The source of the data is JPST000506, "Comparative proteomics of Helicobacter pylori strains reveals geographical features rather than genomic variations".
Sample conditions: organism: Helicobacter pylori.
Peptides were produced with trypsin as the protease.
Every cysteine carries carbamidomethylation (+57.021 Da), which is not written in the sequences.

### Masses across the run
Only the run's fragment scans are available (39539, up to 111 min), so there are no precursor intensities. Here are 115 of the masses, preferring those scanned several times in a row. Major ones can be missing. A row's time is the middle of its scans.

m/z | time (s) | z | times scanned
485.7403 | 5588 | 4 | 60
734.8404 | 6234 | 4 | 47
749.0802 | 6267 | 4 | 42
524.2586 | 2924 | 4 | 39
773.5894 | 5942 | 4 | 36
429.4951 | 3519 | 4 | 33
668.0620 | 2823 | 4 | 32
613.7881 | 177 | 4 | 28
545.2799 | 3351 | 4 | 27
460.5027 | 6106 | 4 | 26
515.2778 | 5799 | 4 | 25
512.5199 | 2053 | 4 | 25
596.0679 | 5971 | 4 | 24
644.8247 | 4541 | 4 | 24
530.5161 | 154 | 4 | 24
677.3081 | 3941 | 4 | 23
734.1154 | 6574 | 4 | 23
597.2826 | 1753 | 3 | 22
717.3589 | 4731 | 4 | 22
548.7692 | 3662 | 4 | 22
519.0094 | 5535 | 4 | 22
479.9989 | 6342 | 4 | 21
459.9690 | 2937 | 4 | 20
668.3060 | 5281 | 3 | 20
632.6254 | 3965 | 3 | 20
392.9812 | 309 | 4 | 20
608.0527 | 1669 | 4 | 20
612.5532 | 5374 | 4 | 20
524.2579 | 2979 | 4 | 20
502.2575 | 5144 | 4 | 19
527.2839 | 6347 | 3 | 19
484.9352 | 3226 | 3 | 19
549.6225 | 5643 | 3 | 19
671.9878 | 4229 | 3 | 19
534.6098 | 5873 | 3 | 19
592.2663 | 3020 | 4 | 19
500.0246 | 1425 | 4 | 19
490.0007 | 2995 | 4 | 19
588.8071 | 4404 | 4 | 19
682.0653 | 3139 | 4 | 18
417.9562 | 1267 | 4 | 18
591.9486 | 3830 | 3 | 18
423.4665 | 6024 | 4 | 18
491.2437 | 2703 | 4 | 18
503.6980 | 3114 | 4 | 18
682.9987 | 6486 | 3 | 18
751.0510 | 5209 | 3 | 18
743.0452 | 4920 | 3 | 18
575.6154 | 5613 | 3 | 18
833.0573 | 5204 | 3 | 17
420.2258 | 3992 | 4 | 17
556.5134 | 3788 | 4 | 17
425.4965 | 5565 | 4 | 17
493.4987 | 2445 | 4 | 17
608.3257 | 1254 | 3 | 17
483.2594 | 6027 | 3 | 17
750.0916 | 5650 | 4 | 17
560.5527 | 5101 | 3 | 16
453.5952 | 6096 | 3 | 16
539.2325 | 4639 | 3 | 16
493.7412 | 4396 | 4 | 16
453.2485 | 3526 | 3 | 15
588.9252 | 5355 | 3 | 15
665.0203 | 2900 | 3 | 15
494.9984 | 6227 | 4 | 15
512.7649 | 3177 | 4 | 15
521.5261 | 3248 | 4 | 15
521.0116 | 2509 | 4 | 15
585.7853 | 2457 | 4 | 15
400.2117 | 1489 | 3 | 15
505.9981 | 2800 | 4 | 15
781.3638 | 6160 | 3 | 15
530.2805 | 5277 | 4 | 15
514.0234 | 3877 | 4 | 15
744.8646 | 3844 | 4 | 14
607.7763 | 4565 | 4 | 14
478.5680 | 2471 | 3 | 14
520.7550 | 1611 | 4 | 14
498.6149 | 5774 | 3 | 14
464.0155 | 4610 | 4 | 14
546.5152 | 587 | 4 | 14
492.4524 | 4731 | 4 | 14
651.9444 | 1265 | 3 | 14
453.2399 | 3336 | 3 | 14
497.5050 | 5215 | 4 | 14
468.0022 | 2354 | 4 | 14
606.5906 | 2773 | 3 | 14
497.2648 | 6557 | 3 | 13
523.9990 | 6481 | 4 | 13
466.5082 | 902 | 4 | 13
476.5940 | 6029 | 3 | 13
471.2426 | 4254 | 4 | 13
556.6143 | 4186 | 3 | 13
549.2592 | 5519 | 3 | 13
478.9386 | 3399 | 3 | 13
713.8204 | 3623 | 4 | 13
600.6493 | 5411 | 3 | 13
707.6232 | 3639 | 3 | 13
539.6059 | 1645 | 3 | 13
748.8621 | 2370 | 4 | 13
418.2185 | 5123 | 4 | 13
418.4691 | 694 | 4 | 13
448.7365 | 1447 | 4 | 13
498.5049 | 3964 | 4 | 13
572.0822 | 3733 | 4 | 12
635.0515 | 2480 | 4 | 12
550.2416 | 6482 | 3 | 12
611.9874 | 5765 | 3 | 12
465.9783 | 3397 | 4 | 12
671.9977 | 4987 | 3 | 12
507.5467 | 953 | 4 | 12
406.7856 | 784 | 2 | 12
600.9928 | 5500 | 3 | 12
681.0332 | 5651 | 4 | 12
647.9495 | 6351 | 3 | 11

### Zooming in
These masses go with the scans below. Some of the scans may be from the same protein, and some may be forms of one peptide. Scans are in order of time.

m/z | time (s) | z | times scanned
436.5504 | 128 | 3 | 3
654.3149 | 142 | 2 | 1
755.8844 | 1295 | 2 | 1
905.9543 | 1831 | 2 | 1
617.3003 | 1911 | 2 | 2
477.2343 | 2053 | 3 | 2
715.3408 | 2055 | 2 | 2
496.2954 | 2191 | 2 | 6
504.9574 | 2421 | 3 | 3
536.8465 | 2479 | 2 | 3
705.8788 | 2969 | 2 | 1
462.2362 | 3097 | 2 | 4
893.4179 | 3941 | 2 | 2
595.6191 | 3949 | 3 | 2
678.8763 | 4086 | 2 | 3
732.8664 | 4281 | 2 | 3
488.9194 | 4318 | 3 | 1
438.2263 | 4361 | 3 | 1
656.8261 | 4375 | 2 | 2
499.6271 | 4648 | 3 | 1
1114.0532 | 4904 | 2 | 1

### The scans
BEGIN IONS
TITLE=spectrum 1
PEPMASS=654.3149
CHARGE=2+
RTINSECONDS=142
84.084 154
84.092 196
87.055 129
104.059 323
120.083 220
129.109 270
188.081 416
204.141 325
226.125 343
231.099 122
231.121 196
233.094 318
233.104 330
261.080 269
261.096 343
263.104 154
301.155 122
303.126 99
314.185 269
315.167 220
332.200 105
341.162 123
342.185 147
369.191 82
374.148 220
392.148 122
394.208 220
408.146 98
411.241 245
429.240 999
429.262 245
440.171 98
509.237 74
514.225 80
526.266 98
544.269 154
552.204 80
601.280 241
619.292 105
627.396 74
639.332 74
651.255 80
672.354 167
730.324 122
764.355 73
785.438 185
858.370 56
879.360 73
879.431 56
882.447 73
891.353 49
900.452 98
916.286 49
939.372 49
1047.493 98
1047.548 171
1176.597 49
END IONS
Top hit: MEFDLKDPQGK
Confidence: 99%
Protein: Bifunctional DNA-directed RNA polymerase subunit beta-beta' (rpoBC, O25806)
Ions assigned:
429.240	y4
261.096	b2
204.141	y2
233.094	a2
120.083	imm F
315.167	y3-NH3
785.438	y7
1047.548	y9
672.354	y6
544.269	y5
332.200	y3
900.452	y8
408.146	b3
526.266	y5-H2O
764.355	b6
879.360	b7
882.447	y8-H2O
1176.597	y10

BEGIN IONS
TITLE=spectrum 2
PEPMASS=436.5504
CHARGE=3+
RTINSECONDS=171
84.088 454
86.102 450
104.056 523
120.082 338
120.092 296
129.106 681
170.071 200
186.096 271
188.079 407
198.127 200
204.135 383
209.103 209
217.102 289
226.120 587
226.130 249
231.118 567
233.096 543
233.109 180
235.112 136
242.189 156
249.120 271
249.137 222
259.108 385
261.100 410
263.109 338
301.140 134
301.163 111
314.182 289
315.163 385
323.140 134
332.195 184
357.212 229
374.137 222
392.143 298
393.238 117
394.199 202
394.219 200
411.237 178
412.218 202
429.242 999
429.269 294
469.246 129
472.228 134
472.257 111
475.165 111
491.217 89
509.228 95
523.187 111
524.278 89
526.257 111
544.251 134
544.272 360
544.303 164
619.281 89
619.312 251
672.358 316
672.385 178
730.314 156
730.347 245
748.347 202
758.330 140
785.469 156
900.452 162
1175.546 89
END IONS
Same neutral mass as scan 1, at another charge and at about the same time. Shared peaks include that scan's b2, y2, y3, y4, y5, y6 and y8.
Top hit: MEFDLKDPQGK
Confidence: 99%
Protein: Bifunctional DNA-directed RNA polymerase subunit beta-beta' (rpoBC, O25806)
Ions assigned:
429.242	y4
129.106	y1-H2O
233.096	a2
104.056	a1
261.100	b2
315.163	y3-NH3
204.135	y2
544.272	y5
120.082	imm F
672.358	y6
392.143	EFD internal
314.182	y3-H2O
357.212	DLK internal
374.137	EFD-H2O internal
412.218	y4-NH3
332.195	y3
411.237	y4-H2O
900.452	y8
785.469	y7
544.251	b9-NH3++
469.246	KDPQ internal
393.238	y7++
523.187	b4
526.257	y5-H2O
524.278	y9++

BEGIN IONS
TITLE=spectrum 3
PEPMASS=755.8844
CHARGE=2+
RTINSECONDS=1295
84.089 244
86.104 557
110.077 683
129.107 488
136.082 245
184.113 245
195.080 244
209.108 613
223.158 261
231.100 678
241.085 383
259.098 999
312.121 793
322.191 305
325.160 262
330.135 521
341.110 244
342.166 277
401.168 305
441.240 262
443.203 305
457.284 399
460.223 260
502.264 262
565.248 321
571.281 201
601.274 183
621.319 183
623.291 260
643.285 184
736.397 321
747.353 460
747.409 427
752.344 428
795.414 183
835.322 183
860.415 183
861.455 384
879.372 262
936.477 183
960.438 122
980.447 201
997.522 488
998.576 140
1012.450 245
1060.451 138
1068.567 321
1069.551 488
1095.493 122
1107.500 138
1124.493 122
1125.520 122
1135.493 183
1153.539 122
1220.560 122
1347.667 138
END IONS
Top hit: EEALAHLDESGIVK
Confidence: 90%
Protein: Bifunctional DNA-directed RNA polymerase subunit beta-beta' (rpoBC, O25806)
Ions assigned:
259.098	b2
312.121	b3-H2O
231.100	a2
330.135	b3
997.522	y9
747.353	p-NH3++
747.409	y7
241.085	b2-H2O
1068.567	y10
322.191	LAH internal
443.203	b4
1095.493	b10

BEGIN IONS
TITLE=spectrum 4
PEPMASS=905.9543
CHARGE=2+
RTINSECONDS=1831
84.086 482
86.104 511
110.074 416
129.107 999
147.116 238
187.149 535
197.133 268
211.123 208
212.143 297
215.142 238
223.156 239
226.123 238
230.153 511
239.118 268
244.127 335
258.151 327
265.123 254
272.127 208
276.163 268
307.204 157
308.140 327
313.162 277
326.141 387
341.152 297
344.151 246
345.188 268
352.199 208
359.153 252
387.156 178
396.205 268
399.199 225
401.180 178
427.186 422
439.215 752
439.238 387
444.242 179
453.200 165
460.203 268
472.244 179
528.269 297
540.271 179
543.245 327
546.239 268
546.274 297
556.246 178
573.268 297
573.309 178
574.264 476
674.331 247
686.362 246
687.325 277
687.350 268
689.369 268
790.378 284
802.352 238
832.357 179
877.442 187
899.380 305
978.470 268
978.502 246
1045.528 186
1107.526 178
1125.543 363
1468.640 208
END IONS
Top hit: ITKDDIFTSTHIYEK
Confidence: 99%
Protein: Bifunctional DNA-directed RNA polymerase subunit beta-beta' (rpoBC, O25806)
Ions assigned:
439.215	y3
187.149	a2
427.186	TSTH internal
110.074	imm H
326.141	STH internal
1125.543	y9
258.151	y2-H2O
573.268	b5
790.378	y6
689.369	y5
197.133	b2-H2O
276.163	y2
460.203	TKDD internal
359.153	KDD internal
686.362	b6
978.502	y8
147.116	y1
215.142	b2
352.199	THI internal
1468.640	y12
877.442	y7
472.244	KDDI internal
556.246	b5-NH3
1107.526	y9-H2O

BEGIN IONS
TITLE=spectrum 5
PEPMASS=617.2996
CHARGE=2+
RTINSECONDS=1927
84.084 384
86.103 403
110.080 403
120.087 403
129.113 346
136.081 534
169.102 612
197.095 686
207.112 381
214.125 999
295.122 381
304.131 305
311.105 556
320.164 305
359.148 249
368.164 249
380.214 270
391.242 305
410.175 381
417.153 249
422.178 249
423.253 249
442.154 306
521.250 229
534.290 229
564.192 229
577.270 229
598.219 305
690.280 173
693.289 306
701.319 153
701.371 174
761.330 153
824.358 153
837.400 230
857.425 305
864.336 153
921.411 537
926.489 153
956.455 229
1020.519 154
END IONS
Top hit: VNVGYM(ox)YMIK
Confidence: 75%
Competing matches: VNVGYMYM(ox)IK (prob. 15%)
Protein: Bifunctional DNA-directed RNA polymerase subunit beta-beta' (rpoBC, O25806)
Ions assigned (top candidate):
214.125	b2
197.095	b2-NH3
921.411	y7
84.084	imm K-NH3
442.154	M(ox)YM internal
320.164	VGY internal
391.242	y3
857.425	y7-CH4SO
1020.519	y8
701.319	y5

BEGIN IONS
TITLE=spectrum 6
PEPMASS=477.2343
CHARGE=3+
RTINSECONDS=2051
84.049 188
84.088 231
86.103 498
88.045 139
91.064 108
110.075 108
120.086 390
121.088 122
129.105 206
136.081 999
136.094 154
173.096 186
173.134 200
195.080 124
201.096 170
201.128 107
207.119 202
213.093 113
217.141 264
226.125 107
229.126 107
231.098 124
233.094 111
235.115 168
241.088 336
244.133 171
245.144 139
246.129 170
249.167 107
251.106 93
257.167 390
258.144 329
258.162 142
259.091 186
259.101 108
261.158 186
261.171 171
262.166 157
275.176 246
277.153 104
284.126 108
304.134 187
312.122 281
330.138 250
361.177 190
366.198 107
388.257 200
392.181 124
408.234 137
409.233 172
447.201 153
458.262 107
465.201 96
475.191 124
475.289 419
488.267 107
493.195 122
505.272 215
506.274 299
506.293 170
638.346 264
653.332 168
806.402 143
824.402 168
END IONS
Top hit: EEAYIDAYSLQK
Confidence: 99%
Protein: Bifunctional DNA-directed RNA polymerase subunit beta-beta' (rpoBC, O25806)
Ions assigned:
475.289	y4
241.088	b2-H2O
258.144	y2-NH3
312.122	b3-H2O
638.346	y5
330.138	b3
275.176	y2
129.105	y1-H2O
388.257	y3
259.091	b2
824.402	y7
806.402	y7-H2O
392.181	YID internal
231.098	a2
475.191	b4-H2O
493.195	b4
458.262	y4-NH3
465.201	a4

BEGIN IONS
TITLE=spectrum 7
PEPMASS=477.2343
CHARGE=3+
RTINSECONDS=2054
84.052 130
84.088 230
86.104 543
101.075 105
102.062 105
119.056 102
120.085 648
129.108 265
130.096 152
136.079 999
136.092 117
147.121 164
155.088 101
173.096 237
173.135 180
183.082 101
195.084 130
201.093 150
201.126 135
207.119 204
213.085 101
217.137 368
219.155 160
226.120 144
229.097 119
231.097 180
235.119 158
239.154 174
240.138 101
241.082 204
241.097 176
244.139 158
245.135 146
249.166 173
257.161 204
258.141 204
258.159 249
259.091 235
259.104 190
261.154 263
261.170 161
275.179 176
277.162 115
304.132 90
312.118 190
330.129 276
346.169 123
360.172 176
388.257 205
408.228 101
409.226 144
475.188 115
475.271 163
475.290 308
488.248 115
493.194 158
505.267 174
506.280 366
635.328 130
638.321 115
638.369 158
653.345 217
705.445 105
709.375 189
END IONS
Same precursor as scan 6 and at about the same time. The peaks in common include scan 6's b2, b3, b4, y2, y3 and y4.
Top hit: EEAYIDAYSLQK
Confidence: 99%
Protein: Bifunctional DNA-directed RNA polymerase subunit beta-beta' (rpoBC, O25806)
Ions assigned:
475.290	y4
330.129	b3
259.091	b2
388.257	y3
241.082	b2-H2O
257.161	y2-H2O
258.141	y2-NH3
312.118	b3-H2O
709.375	y6
231.097	a2
275.179	y2
493.194	b4
638.369	y5
475.188	b4-H2O

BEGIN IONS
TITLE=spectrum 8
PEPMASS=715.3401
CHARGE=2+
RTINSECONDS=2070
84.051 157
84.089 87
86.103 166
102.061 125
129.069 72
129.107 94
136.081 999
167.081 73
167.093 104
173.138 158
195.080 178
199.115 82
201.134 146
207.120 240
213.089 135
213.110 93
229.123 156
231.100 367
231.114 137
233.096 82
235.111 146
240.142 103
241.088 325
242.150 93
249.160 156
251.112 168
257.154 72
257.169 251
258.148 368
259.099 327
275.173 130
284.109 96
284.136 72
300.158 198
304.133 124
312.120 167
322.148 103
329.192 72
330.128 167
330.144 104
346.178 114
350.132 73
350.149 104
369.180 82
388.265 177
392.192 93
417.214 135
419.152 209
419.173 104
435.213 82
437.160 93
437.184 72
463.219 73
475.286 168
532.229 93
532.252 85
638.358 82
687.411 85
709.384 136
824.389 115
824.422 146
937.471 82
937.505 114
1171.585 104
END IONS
Same neutral mass as scan 6, in a different charge state and at about the same time. Recurring here: that scan's y2, y3, y4 and y5.
Top hit: EEAYIDAYSLQK
Confidence: 99%
Protein: Bifunctional DNA-directed RNA polymerase subunit beta-beta' (rpoBC, O25806)
Ions assigned:
258.148	y2-NH3
231.100	a2
259.099	b2
241.088	b2-H2O
300.158	IDA internal
388.265	y3
475.286	y4
330.128	b3
312.120	b3-H2O
824.422	y7
709.384	y6
275.173	y2
937.505	y8
1171.585	y10
638.358	y5
463.219	AYID internal
350.132	DAY internal

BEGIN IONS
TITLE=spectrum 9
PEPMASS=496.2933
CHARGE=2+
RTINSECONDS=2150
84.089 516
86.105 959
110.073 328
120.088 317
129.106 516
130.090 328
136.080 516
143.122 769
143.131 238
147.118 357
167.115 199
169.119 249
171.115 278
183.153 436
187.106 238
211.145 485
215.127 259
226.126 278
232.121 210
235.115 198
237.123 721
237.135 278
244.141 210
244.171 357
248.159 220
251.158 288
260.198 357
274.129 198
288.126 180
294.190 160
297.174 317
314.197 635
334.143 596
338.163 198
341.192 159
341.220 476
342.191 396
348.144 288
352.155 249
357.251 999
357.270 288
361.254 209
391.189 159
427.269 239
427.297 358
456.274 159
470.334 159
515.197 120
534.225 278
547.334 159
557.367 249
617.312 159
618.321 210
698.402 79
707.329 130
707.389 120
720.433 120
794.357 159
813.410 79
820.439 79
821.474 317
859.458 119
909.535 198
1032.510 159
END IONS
Top hit: GITYSIPLK
Confidence: 99%
Protein: Bifunctional DNA-directed RNA polymerase subunit beta-beta' (rpoBC, O25806)
Ions assigned:
357.251	y3
143.122	a2
334.143	TYS-H2O internal
129.106	y1-H2O
147.118	y1
244.171	a3
260.198	y2
130.090	y1-NH3
821.474	y7
171.115	b2
557.367	y5
352.155	TYS internal
470.334	y4
720.433	y6

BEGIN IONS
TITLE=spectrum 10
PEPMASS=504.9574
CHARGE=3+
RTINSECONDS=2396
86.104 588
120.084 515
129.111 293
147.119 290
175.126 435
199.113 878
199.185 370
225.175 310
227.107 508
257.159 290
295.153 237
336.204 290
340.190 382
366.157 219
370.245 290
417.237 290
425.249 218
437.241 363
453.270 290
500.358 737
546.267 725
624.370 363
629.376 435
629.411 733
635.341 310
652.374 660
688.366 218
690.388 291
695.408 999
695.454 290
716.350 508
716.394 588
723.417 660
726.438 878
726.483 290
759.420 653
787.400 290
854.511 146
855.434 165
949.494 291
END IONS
Top hit: RLM(ox)ELGAPEIIVR
Confidence: 99%
Protein: Bifunctional DNA-directed RNA polymerase subunit beta-beta' (rpoBC, O25806)
Ions assigned:
726.438	y6
500.358	y4
629.411	y5
546.267	b4
652.374	b6-CH4SO
723.417	b7-CH4SO
759.420	a7
716.394	b6
340.190	PEI internal
129.111	a1
257.159	y2-NH3
370.245	y3-NH3
417.237	b3
453.270	PEII internal
787.400	b7
854.511	y8

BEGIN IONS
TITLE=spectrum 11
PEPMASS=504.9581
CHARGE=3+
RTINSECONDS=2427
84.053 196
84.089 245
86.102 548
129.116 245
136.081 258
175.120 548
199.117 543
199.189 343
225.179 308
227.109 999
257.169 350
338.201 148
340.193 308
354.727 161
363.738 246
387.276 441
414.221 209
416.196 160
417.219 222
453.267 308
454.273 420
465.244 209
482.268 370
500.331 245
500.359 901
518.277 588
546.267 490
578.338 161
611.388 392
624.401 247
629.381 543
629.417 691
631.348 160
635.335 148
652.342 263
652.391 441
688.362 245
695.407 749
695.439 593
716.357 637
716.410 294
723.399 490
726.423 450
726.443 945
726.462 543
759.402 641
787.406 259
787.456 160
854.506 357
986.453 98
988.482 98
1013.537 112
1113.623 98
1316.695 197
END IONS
The same precursor as scan 10. The peaks in common include that scan's b4, b7, y4, y6 and y8.
Top hit: RLM(ox)ELGAPEIIVR
Confidence: 99%
Protein: Bifunctional DNA-directed RNA polymerase subunit beta-beta' (rpoBC, O25806)
Ions assigned:
726.443	y6
500.359	y4
716.357	b6
518.277	a4
175.120	y1
629.381	y5
546.267	b4
387.276	y3
611.388	y5-H2O
482.268	b4-CH4SO
854.506	y8
257.169	y2-NH3
453.267	PEII internal
787.406	b7
363.738	y6++
129.116	a1
417.219	b3
354.727	y6-H2O++
1013.537	b9

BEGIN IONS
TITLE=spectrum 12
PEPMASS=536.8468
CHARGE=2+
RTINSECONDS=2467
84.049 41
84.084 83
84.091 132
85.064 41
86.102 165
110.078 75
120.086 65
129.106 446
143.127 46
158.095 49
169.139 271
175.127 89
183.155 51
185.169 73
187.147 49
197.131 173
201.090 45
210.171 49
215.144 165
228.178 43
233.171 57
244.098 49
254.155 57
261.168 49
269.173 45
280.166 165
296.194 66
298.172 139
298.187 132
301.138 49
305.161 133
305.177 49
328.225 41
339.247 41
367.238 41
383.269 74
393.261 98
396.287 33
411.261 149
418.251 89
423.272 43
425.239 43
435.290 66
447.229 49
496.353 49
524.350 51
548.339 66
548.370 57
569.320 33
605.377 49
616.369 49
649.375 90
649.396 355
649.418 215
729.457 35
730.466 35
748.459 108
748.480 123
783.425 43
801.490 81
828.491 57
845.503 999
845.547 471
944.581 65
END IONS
Top hit: KVPVTILFR
Confidence: 99%
Protein: Bifunctional DNA-directed RNA polymerase subunit beta-beta' (rpoBC, O25806)
Ions assigned:
845.503	y7
649.396	y5
411.261	PVTI internal
305.161	y2-NH3
748.480	y6
175.127	y1
418.251	y3-NH3
84.084	imm K-NH3
435.290	y3
944.581	y8
548.370	y4
828.491	y7-NH3
524.350	PVTIL internal
158.095	y1-NH3
210.171	b2-H2O
228.178	b2
423.272	y7++
328.225	TIL internal
367.238	b7-H2O++
730.466	y6-H2O

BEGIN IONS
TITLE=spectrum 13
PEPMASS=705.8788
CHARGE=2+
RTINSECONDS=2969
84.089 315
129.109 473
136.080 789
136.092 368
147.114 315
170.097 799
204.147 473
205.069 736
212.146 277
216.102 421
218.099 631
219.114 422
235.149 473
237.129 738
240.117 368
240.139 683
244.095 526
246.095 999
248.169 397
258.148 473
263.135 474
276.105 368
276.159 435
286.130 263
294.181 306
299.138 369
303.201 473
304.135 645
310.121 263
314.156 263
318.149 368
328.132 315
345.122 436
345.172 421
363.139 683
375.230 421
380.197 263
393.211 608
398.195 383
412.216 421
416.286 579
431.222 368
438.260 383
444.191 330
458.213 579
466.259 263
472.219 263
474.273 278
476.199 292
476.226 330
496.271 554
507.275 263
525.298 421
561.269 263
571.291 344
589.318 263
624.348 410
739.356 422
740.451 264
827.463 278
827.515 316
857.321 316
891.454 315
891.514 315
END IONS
Top hit: VGTYVSAGM(ox)ILVGK
Confidence: 90%
Protein: Bifunctional DNA-directed RNA polymerase subunit beta-beta' (rpoBC, O25806)
Ions assigned:
136.080	imm Y
240.139	b3-H2O
416.286	y4
258.148	b3
303.201	y3
827.515	y9-CH4SO
147.114	y1
891.514	y9
589.318	b6-H2O

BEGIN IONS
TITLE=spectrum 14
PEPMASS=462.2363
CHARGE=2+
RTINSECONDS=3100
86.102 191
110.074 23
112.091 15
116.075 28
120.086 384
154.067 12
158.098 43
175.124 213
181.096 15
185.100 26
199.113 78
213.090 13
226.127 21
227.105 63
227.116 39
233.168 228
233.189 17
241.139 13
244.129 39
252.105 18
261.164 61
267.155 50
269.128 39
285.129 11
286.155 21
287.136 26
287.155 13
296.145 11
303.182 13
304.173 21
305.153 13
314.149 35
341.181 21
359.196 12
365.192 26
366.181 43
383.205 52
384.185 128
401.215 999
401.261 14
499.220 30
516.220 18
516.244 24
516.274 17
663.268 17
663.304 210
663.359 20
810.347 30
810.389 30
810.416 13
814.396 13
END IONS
Top hit: LFFDPER
Confidence: 99%
Protein: Bifunctional DNA-directed RNA polymerase subunit beta-beta' (rpoBC, O25806)
Ions assigned:
401.215	y3
233.168	a2
175.124	y1
663.304	y5
384.185	y3-NH3
199.113	PE-CO internal
227.105	PE internal
261.164	b2
383.205	y3-H2O
158.098	y1-NH3
810.389	y6
499.220	y4-NH3
287.136	y2-NH3
516.244	y4
286.155	y2-H2O
304.173	y2
112.091	imm R-NH3
213.090	DP internal

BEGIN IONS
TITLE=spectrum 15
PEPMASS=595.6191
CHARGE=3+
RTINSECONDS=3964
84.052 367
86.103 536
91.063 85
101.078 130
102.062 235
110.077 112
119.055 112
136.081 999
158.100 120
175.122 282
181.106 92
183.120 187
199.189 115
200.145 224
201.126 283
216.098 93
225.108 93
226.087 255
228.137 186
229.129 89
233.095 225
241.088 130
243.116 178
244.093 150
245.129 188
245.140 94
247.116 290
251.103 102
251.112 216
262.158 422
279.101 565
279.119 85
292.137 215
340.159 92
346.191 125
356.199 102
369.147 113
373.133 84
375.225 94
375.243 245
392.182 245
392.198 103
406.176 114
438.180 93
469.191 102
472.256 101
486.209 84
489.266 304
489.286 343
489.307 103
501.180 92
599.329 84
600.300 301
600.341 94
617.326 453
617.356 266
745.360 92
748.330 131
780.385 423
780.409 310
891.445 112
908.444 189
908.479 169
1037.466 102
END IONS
Top hit: YDILNEEQYQNISR
Confidence: 99%
Protein: Bifunctional DNA-directed RNA polymerase subunit beta-beta' (rpoBC, O25806)
Ions assigned:
136.081	a1
279.101	b2
617.326	y5
262.158	y2
489.286	y4
780.409	y6
600.300	y5-NH3
201.126	IS internal
175.122	y1
226.087	NE-H2O internal
375.243	y3
392.182	b3
200.145	LN-CO internal
908.444	y7
245.129	y2-NH3
228.137	LN internal
244.093	NE internal
748.330	b6
406.176	YQN internal
891.445	y7-NH3
251.103	a2
356.199	QNI internal
1037.466	y8
472.256	y4-NH3
245.140	y4++
216.098	NE-CO internal
745.360	y12-NH3++
373.133	NEE internal
599.329	y5-H2O

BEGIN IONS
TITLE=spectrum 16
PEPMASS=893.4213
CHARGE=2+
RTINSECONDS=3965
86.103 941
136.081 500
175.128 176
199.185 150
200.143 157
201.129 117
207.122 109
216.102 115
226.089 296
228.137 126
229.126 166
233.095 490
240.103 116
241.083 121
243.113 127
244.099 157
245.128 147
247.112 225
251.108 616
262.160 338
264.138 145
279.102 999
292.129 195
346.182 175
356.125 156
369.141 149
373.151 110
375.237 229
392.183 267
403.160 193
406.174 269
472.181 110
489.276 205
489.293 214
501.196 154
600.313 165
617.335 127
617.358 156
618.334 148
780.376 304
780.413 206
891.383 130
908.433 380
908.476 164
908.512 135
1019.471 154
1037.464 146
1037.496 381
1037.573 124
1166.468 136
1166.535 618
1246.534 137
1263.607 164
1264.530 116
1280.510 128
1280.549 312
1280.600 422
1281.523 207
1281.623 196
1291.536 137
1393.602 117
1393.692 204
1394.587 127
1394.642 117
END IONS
Top hit: YDILNEEQYQNISR selected as M+1
Confidence: 95%
Protein: Bifunctional DNA-directed RNA polymerase subunit beta-beta' (rpoBC, O25806)
Ions assigned:
279.102	b2
1166.535	y9
251.108	a2
136.081	a1
1280.600	y10
1037.496	y8
262.160	y2
226.089	NE-H2O internal
406.174	YQN internal
392.183	b3
375.237	y3
780.413	y6
489.276	y4
1393.692	y11
1281.623	y10 13C
292.129	QY internal
600.313	y5-NH3
908.476	y7
1263.607	y10-NH3
200.143	LN-CO internal
244.099	NE internal
501.196	NEEQ internal
1019.471	y8-H2O
618.334	y5 13C
245.128	y2-NH3
264.138	QY-CO internal
243.113	QN internal
617.335	y5
1394.587	b11-NH3 13C
228.137	LN internal
1393.602	b11-NH3
216.102	NE-CO internal

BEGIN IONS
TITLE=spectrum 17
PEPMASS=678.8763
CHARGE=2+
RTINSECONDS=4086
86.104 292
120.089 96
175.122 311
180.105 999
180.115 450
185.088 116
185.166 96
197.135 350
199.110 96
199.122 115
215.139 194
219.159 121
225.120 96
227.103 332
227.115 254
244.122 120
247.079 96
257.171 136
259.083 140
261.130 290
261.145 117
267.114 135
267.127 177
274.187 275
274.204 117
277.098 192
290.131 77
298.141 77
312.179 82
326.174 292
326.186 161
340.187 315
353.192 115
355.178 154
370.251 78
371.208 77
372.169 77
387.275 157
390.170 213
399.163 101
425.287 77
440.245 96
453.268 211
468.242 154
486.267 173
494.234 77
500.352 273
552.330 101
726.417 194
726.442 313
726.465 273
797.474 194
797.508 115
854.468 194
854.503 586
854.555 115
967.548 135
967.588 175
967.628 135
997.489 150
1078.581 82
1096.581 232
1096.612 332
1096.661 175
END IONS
Compared with scan 10, the neutral mass is about 156.11 Da lighter. Recurring here: scan 10's y4, y6 and y8. Shifted by that mass: scan 10's b3 to 261.130 (b2 here).
Top hit: LM(ox)ELGAPEIIVR
Confidence: 99%
Protein: Bifunctional DNA-directed RNA polymerase subunit beta-beta' (rpoBC, O25806)
Ions assigned:
854.503	y8
1096.612	y10
340.187	PEI internal
726.442	y6
175.122	y1
326.174	b3-CH4SO
261.130	b2
274.187	y2
500.352	y4
390.170	b3
453.268	PEII internal
797.474	y7
967.588	y9
387.275	y3
257.171	y2-NH3
552.330	PEIIV internal
1078.581	y10-H2O
370.251	y3-NH3
372.169	b3-H2O
298.141	APE internal

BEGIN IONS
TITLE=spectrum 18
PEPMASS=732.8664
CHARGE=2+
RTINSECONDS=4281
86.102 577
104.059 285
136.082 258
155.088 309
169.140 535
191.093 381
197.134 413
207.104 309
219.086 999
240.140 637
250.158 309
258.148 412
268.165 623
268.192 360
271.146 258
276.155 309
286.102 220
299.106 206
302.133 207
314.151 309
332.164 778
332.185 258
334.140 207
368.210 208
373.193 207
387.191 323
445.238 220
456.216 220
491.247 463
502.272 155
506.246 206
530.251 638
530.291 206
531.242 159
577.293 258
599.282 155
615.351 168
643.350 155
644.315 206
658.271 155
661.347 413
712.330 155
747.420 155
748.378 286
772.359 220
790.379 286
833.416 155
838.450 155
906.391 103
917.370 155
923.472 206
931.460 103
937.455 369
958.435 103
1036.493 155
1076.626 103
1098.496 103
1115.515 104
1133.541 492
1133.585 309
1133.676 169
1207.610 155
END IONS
Top hit: M(ox)AIPVFEGISQEK
Confidence: 99%
Protein: Bifunctional DNA-directed RNA polymerase subunit beta-beta' (rpoBC, O25806)
Ions assigned:
219.086	b2
332.164	b3
268.165	b3-CH4SO
491.247	y4
661.347	y6
258.148	y2-H2O
937.455	y8
387.191	y3-NH3
276.155	y2
314.151	b3-H2O
1133.585	y10
790.379	y7
772.359	y7-H2O
334.140	FEG internal
644.315	y6-NH3
643.350	y6-H2O

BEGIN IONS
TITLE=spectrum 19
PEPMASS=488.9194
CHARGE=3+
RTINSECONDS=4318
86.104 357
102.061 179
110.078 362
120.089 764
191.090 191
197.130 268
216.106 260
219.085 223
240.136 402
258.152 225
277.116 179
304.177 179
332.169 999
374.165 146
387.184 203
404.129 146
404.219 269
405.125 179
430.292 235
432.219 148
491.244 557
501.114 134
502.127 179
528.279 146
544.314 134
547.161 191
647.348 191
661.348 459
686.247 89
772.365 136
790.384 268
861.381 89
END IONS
The same neutral mass as scan 18, in a different charge state. Recurring here: scan 18's b2, b3, y4, y6 and y7.
Top hit: M(ox)AIPVFEGISQEK
Confidence: 99%
Protein: Bifunctional DNA-directed RNA polymerase subunit beta-beta' (rpoBC, O25806)
Ions assigned:
332.169	b3
491.244	y4
661.348	y6
404.219	y3
197.130	PV internal
790.384	y7
258.152	y2-H2O
219.085	b2
387.184	y3-NH3
191.090	a2
277.116	FE internal
304.177	a3
528.279	b5
772.365	y7-H2O

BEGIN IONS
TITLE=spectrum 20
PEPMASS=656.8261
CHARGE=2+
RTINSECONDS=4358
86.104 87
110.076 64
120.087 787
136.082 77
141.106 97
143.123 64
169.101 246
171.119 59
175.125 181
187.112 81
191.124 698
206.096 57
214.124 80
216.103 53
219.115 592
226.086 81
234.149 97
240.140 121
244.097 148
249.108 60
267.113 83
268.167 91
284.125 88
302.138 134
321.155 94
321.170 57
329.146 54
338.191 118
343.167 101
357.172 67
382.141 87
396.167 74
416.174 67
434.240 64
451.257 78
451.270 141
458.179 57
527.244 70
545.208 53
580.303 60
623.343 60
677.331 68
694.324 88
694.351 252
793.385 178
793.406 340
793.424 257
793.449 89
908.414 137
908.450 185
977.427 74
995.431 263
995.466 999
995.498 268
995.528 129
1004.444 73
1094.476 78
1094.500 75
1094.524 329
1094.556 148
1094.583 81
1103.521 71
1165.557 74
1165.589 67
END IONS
Top hit: FAVSDVNELYR
Confidence: 99%
Protein: Bifunctional DNA-directed RNA polymerase subunit beta-beta' (rpoBC, O25806)
Ions assigned:
995.466	y8
191.124	a2
219.115	b2
793.424	y6
694.351	y5
169.101	VS-H2O internal
908.450	y7
175.125	y1
1094.556	y9
244.097	NE internal
451.270	y3
302.138	VSD internal
338.191	y2
343.167	VNE internal
321.155	y2-NH3
284.125	VSD-H2O internal
187.112	VS internal
226.086	NE-H2O internal
214.124	VN internal
677.331	y5-NH3
1165.589	y10
357.172	NEL internal
416.174	SDVN internal
434.240	y3-NH3
580.303	y4
329.146	DVN internal
216.103	NE-CO internal

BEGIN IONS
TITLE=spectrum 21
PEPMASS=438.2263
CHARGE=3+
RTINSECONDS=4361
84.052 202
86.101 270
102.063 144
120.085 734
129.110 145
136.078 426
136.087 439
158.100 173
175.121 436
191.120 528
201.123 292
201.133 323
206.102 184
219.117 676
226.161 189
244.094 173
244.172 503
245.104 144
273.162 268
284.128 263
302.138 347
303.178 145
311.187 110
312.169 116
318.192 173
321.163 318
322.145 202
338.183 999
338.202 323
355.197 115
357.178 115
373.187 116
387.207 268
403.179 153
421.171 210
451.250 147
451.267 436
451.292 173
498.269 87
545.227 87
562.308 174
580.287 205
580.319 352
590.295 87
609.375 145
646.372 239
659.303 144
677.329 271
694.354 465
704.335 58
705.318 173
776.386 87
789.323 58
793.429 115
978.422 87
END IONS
The same neutral mass as scan 20, at another charge and at about the same time. Shared peaks include that scan's b2, y1, y2, y3, y5 and y6.
Top hit: FAVSDVNELYR
Confidence: 99%
Protein: Bifunctional DNA-directed RNA polymerase subunit beta-beta' (rpoBC, O25806)
Ions assigned:
338.183	y2
120.085	a1
219.117	b2
191.120	a2
694.354	y5
175.121	y1
451.267	y3
136.078	imm Y
580.319	y4
302.138	VSD internal
321.163	y2-NH3
677.329	y5-NH3
387.207	b4-H2O
284.128	VSD-H2O internal
562.308	y4-H2O
158.100	y1-NH3
244.094	NE internal
318.192	b3
357.178	NEL internal
793.429	y6
498.269	y8++
776.386	y6-NH3
978.422	y8-NH3

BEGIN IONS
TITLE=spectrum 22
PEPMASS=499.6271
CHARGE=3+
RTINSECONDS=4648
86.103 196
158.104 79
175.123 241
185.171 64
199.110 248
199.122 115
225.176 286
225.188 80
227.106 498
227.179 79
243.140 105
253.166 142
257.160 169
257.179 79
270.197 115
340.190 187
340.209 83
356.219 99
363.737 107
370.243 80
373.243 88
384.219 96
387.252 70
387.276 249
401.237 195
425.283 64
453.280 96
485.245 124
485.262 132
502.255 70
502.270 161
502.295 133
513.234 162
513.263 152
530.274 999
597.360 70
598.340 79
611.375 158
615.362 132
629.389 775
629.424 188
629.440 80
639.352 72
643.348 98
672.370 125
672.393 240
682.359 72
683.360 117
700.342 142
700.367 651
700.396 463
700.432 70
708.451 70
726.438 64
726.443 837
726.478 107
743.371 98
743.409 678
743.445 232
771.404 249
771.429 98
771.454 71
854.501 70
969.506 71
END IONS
Compared with scan 10, the neutral mass is about 15.99 Da lighter. Shared peaks include that scan's y6 and y8. Moved by the same mass: scan 10's b3 to 401.237, b4 to 530.274.
Top hit: RLMELGAPEIIVR
Confidence: 99%
Protein: Bifunctional DNA-directed RNA polymerase subunit beta-beta' (rpoBC, O25806)
Ions assigned:
530.274	b4
726.443	y6
629.389	y5
700.367	b6
227.106	PE internal
387.276	y3
199.110	PE-CO internal
175.123	y1
672.393	a6
401.237	b3
340.190	PEI internal
257.160	y2-NH3
611.375	y5-H2O
513.263	b4-NH3
253.166	b2-NH3
615.362	a5
683.360	b6-NH3
270.197	b2
363.737	y6++
356.219	EII internal
643.348	b5
771.429	b7
384.219	b3-NH3
453.280	PEII internal
373.243	a3
370.243	y3-NH3
227.179	II internal
682.359	b6-H2O
708.451	y6-H2O
854.501	y8

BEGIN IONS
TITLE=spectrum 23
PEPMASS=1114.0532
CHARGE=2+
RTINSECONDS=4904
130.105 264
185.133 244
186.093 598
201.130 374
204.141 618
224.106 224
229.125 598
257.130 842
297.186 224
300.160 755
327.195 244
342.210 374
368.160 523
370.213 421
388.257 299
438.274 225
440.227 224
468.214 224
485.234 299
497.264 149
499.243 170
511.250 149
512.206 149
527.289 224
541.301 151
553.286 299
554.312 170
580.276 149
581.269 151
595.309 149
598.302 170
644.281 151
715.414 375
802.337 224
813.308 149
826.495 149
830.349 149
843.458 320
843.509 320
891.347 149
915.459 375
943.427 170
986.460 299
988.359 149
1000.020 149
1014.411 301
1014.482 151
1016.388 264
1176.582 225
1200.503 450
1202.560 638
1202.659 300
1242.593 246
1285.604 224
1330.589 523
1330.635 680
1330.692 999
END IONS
Top hit: VEAGQIIADGPSMDRGELALGK
Confidence: 90%
Protein: a variant or close relative of Bifunctional DNA-directed RNA polymerase subunit beta-beta' (rpoBC, O25806)
Ions assigned:
1330.692	y13
257.130	AGQ internal
300.160	b3
204.141	y2
229.125	b2
370.213	AGQI internal
201.130	a2
843.509	y8
388.257	y4
485.234	b5
1176.582	y11
468.214	b5-NH3
598.302	b6
644.281	PSMDRG internal
580.276	y11-NH3++
826.495	y8-NH3
1000.020	y20++

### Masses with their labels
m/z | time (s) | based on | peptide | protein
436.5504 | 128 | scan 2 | MEFDLKDPQGK | rpoBC
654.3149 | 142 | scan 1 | MEFDLKDPQGK | rpoBC
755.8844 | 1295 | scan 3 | EEALAHLDESGIVK | rpoBC
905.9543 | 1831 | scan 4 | ITKDDIFTSTHIYEK | rpoBC
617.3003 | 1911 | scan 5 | VNVGYM(ox)YMIK (site uncertain) | rpoBC
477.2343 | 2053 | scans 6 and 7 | EEAYIDAYSLQK | rpoBC
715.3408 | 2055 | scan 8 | EEAYIDAYSLQK | rpoBC
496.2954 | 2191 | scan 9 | GITYSIPLK | rpoBC
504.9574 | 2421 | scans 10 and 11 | RLM(ox)ELGAPEIIVR | rpoBC
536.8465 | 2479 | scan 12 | KVPVTILFR | rpoBC
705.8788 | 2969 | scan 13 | VGTYVSAGM(ox)ILVGK | rpoBC
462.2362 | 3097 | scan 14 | LFFDPER | rpoBC
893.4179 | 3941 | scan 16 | YDILNEEQYQNISR selected as M+1 | rpoBC
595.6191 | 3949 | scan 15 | YDILNEEQYQNISR | rpoBC
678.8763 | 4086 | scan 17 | LM(ox)ELGAPEIIVR | rpoBC
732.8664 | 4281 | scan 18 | M(ox)AIPVFEGISQEK | rpoBC
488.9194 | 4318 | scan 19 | M(ox)AIPVFEGISQEK | rpoBC
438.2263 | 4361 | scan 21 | FAVSDVNELYR | rpoBC
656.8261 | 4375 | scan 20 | FAVSDVNELYR | rpoBC
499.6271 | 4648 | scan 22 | RLMELGAPEIIVR | rpoBC
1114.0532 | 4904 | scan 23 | VEAGQIIADGPSMDRGELALGK | a variant or close relative of rpoBC

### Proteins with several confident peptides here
- Scans 1, 2, 3, 4, 5, 6, 7, 8, 9, 10, 11, 12, 13, 14, 15, 16, 17, 18, 19, 20, 21, 22 and 23: 15 peptides of Bifunctional DNA-directed RNA polymerase subunit beta-beta' (rpoBC, O25806) or of its close relatives.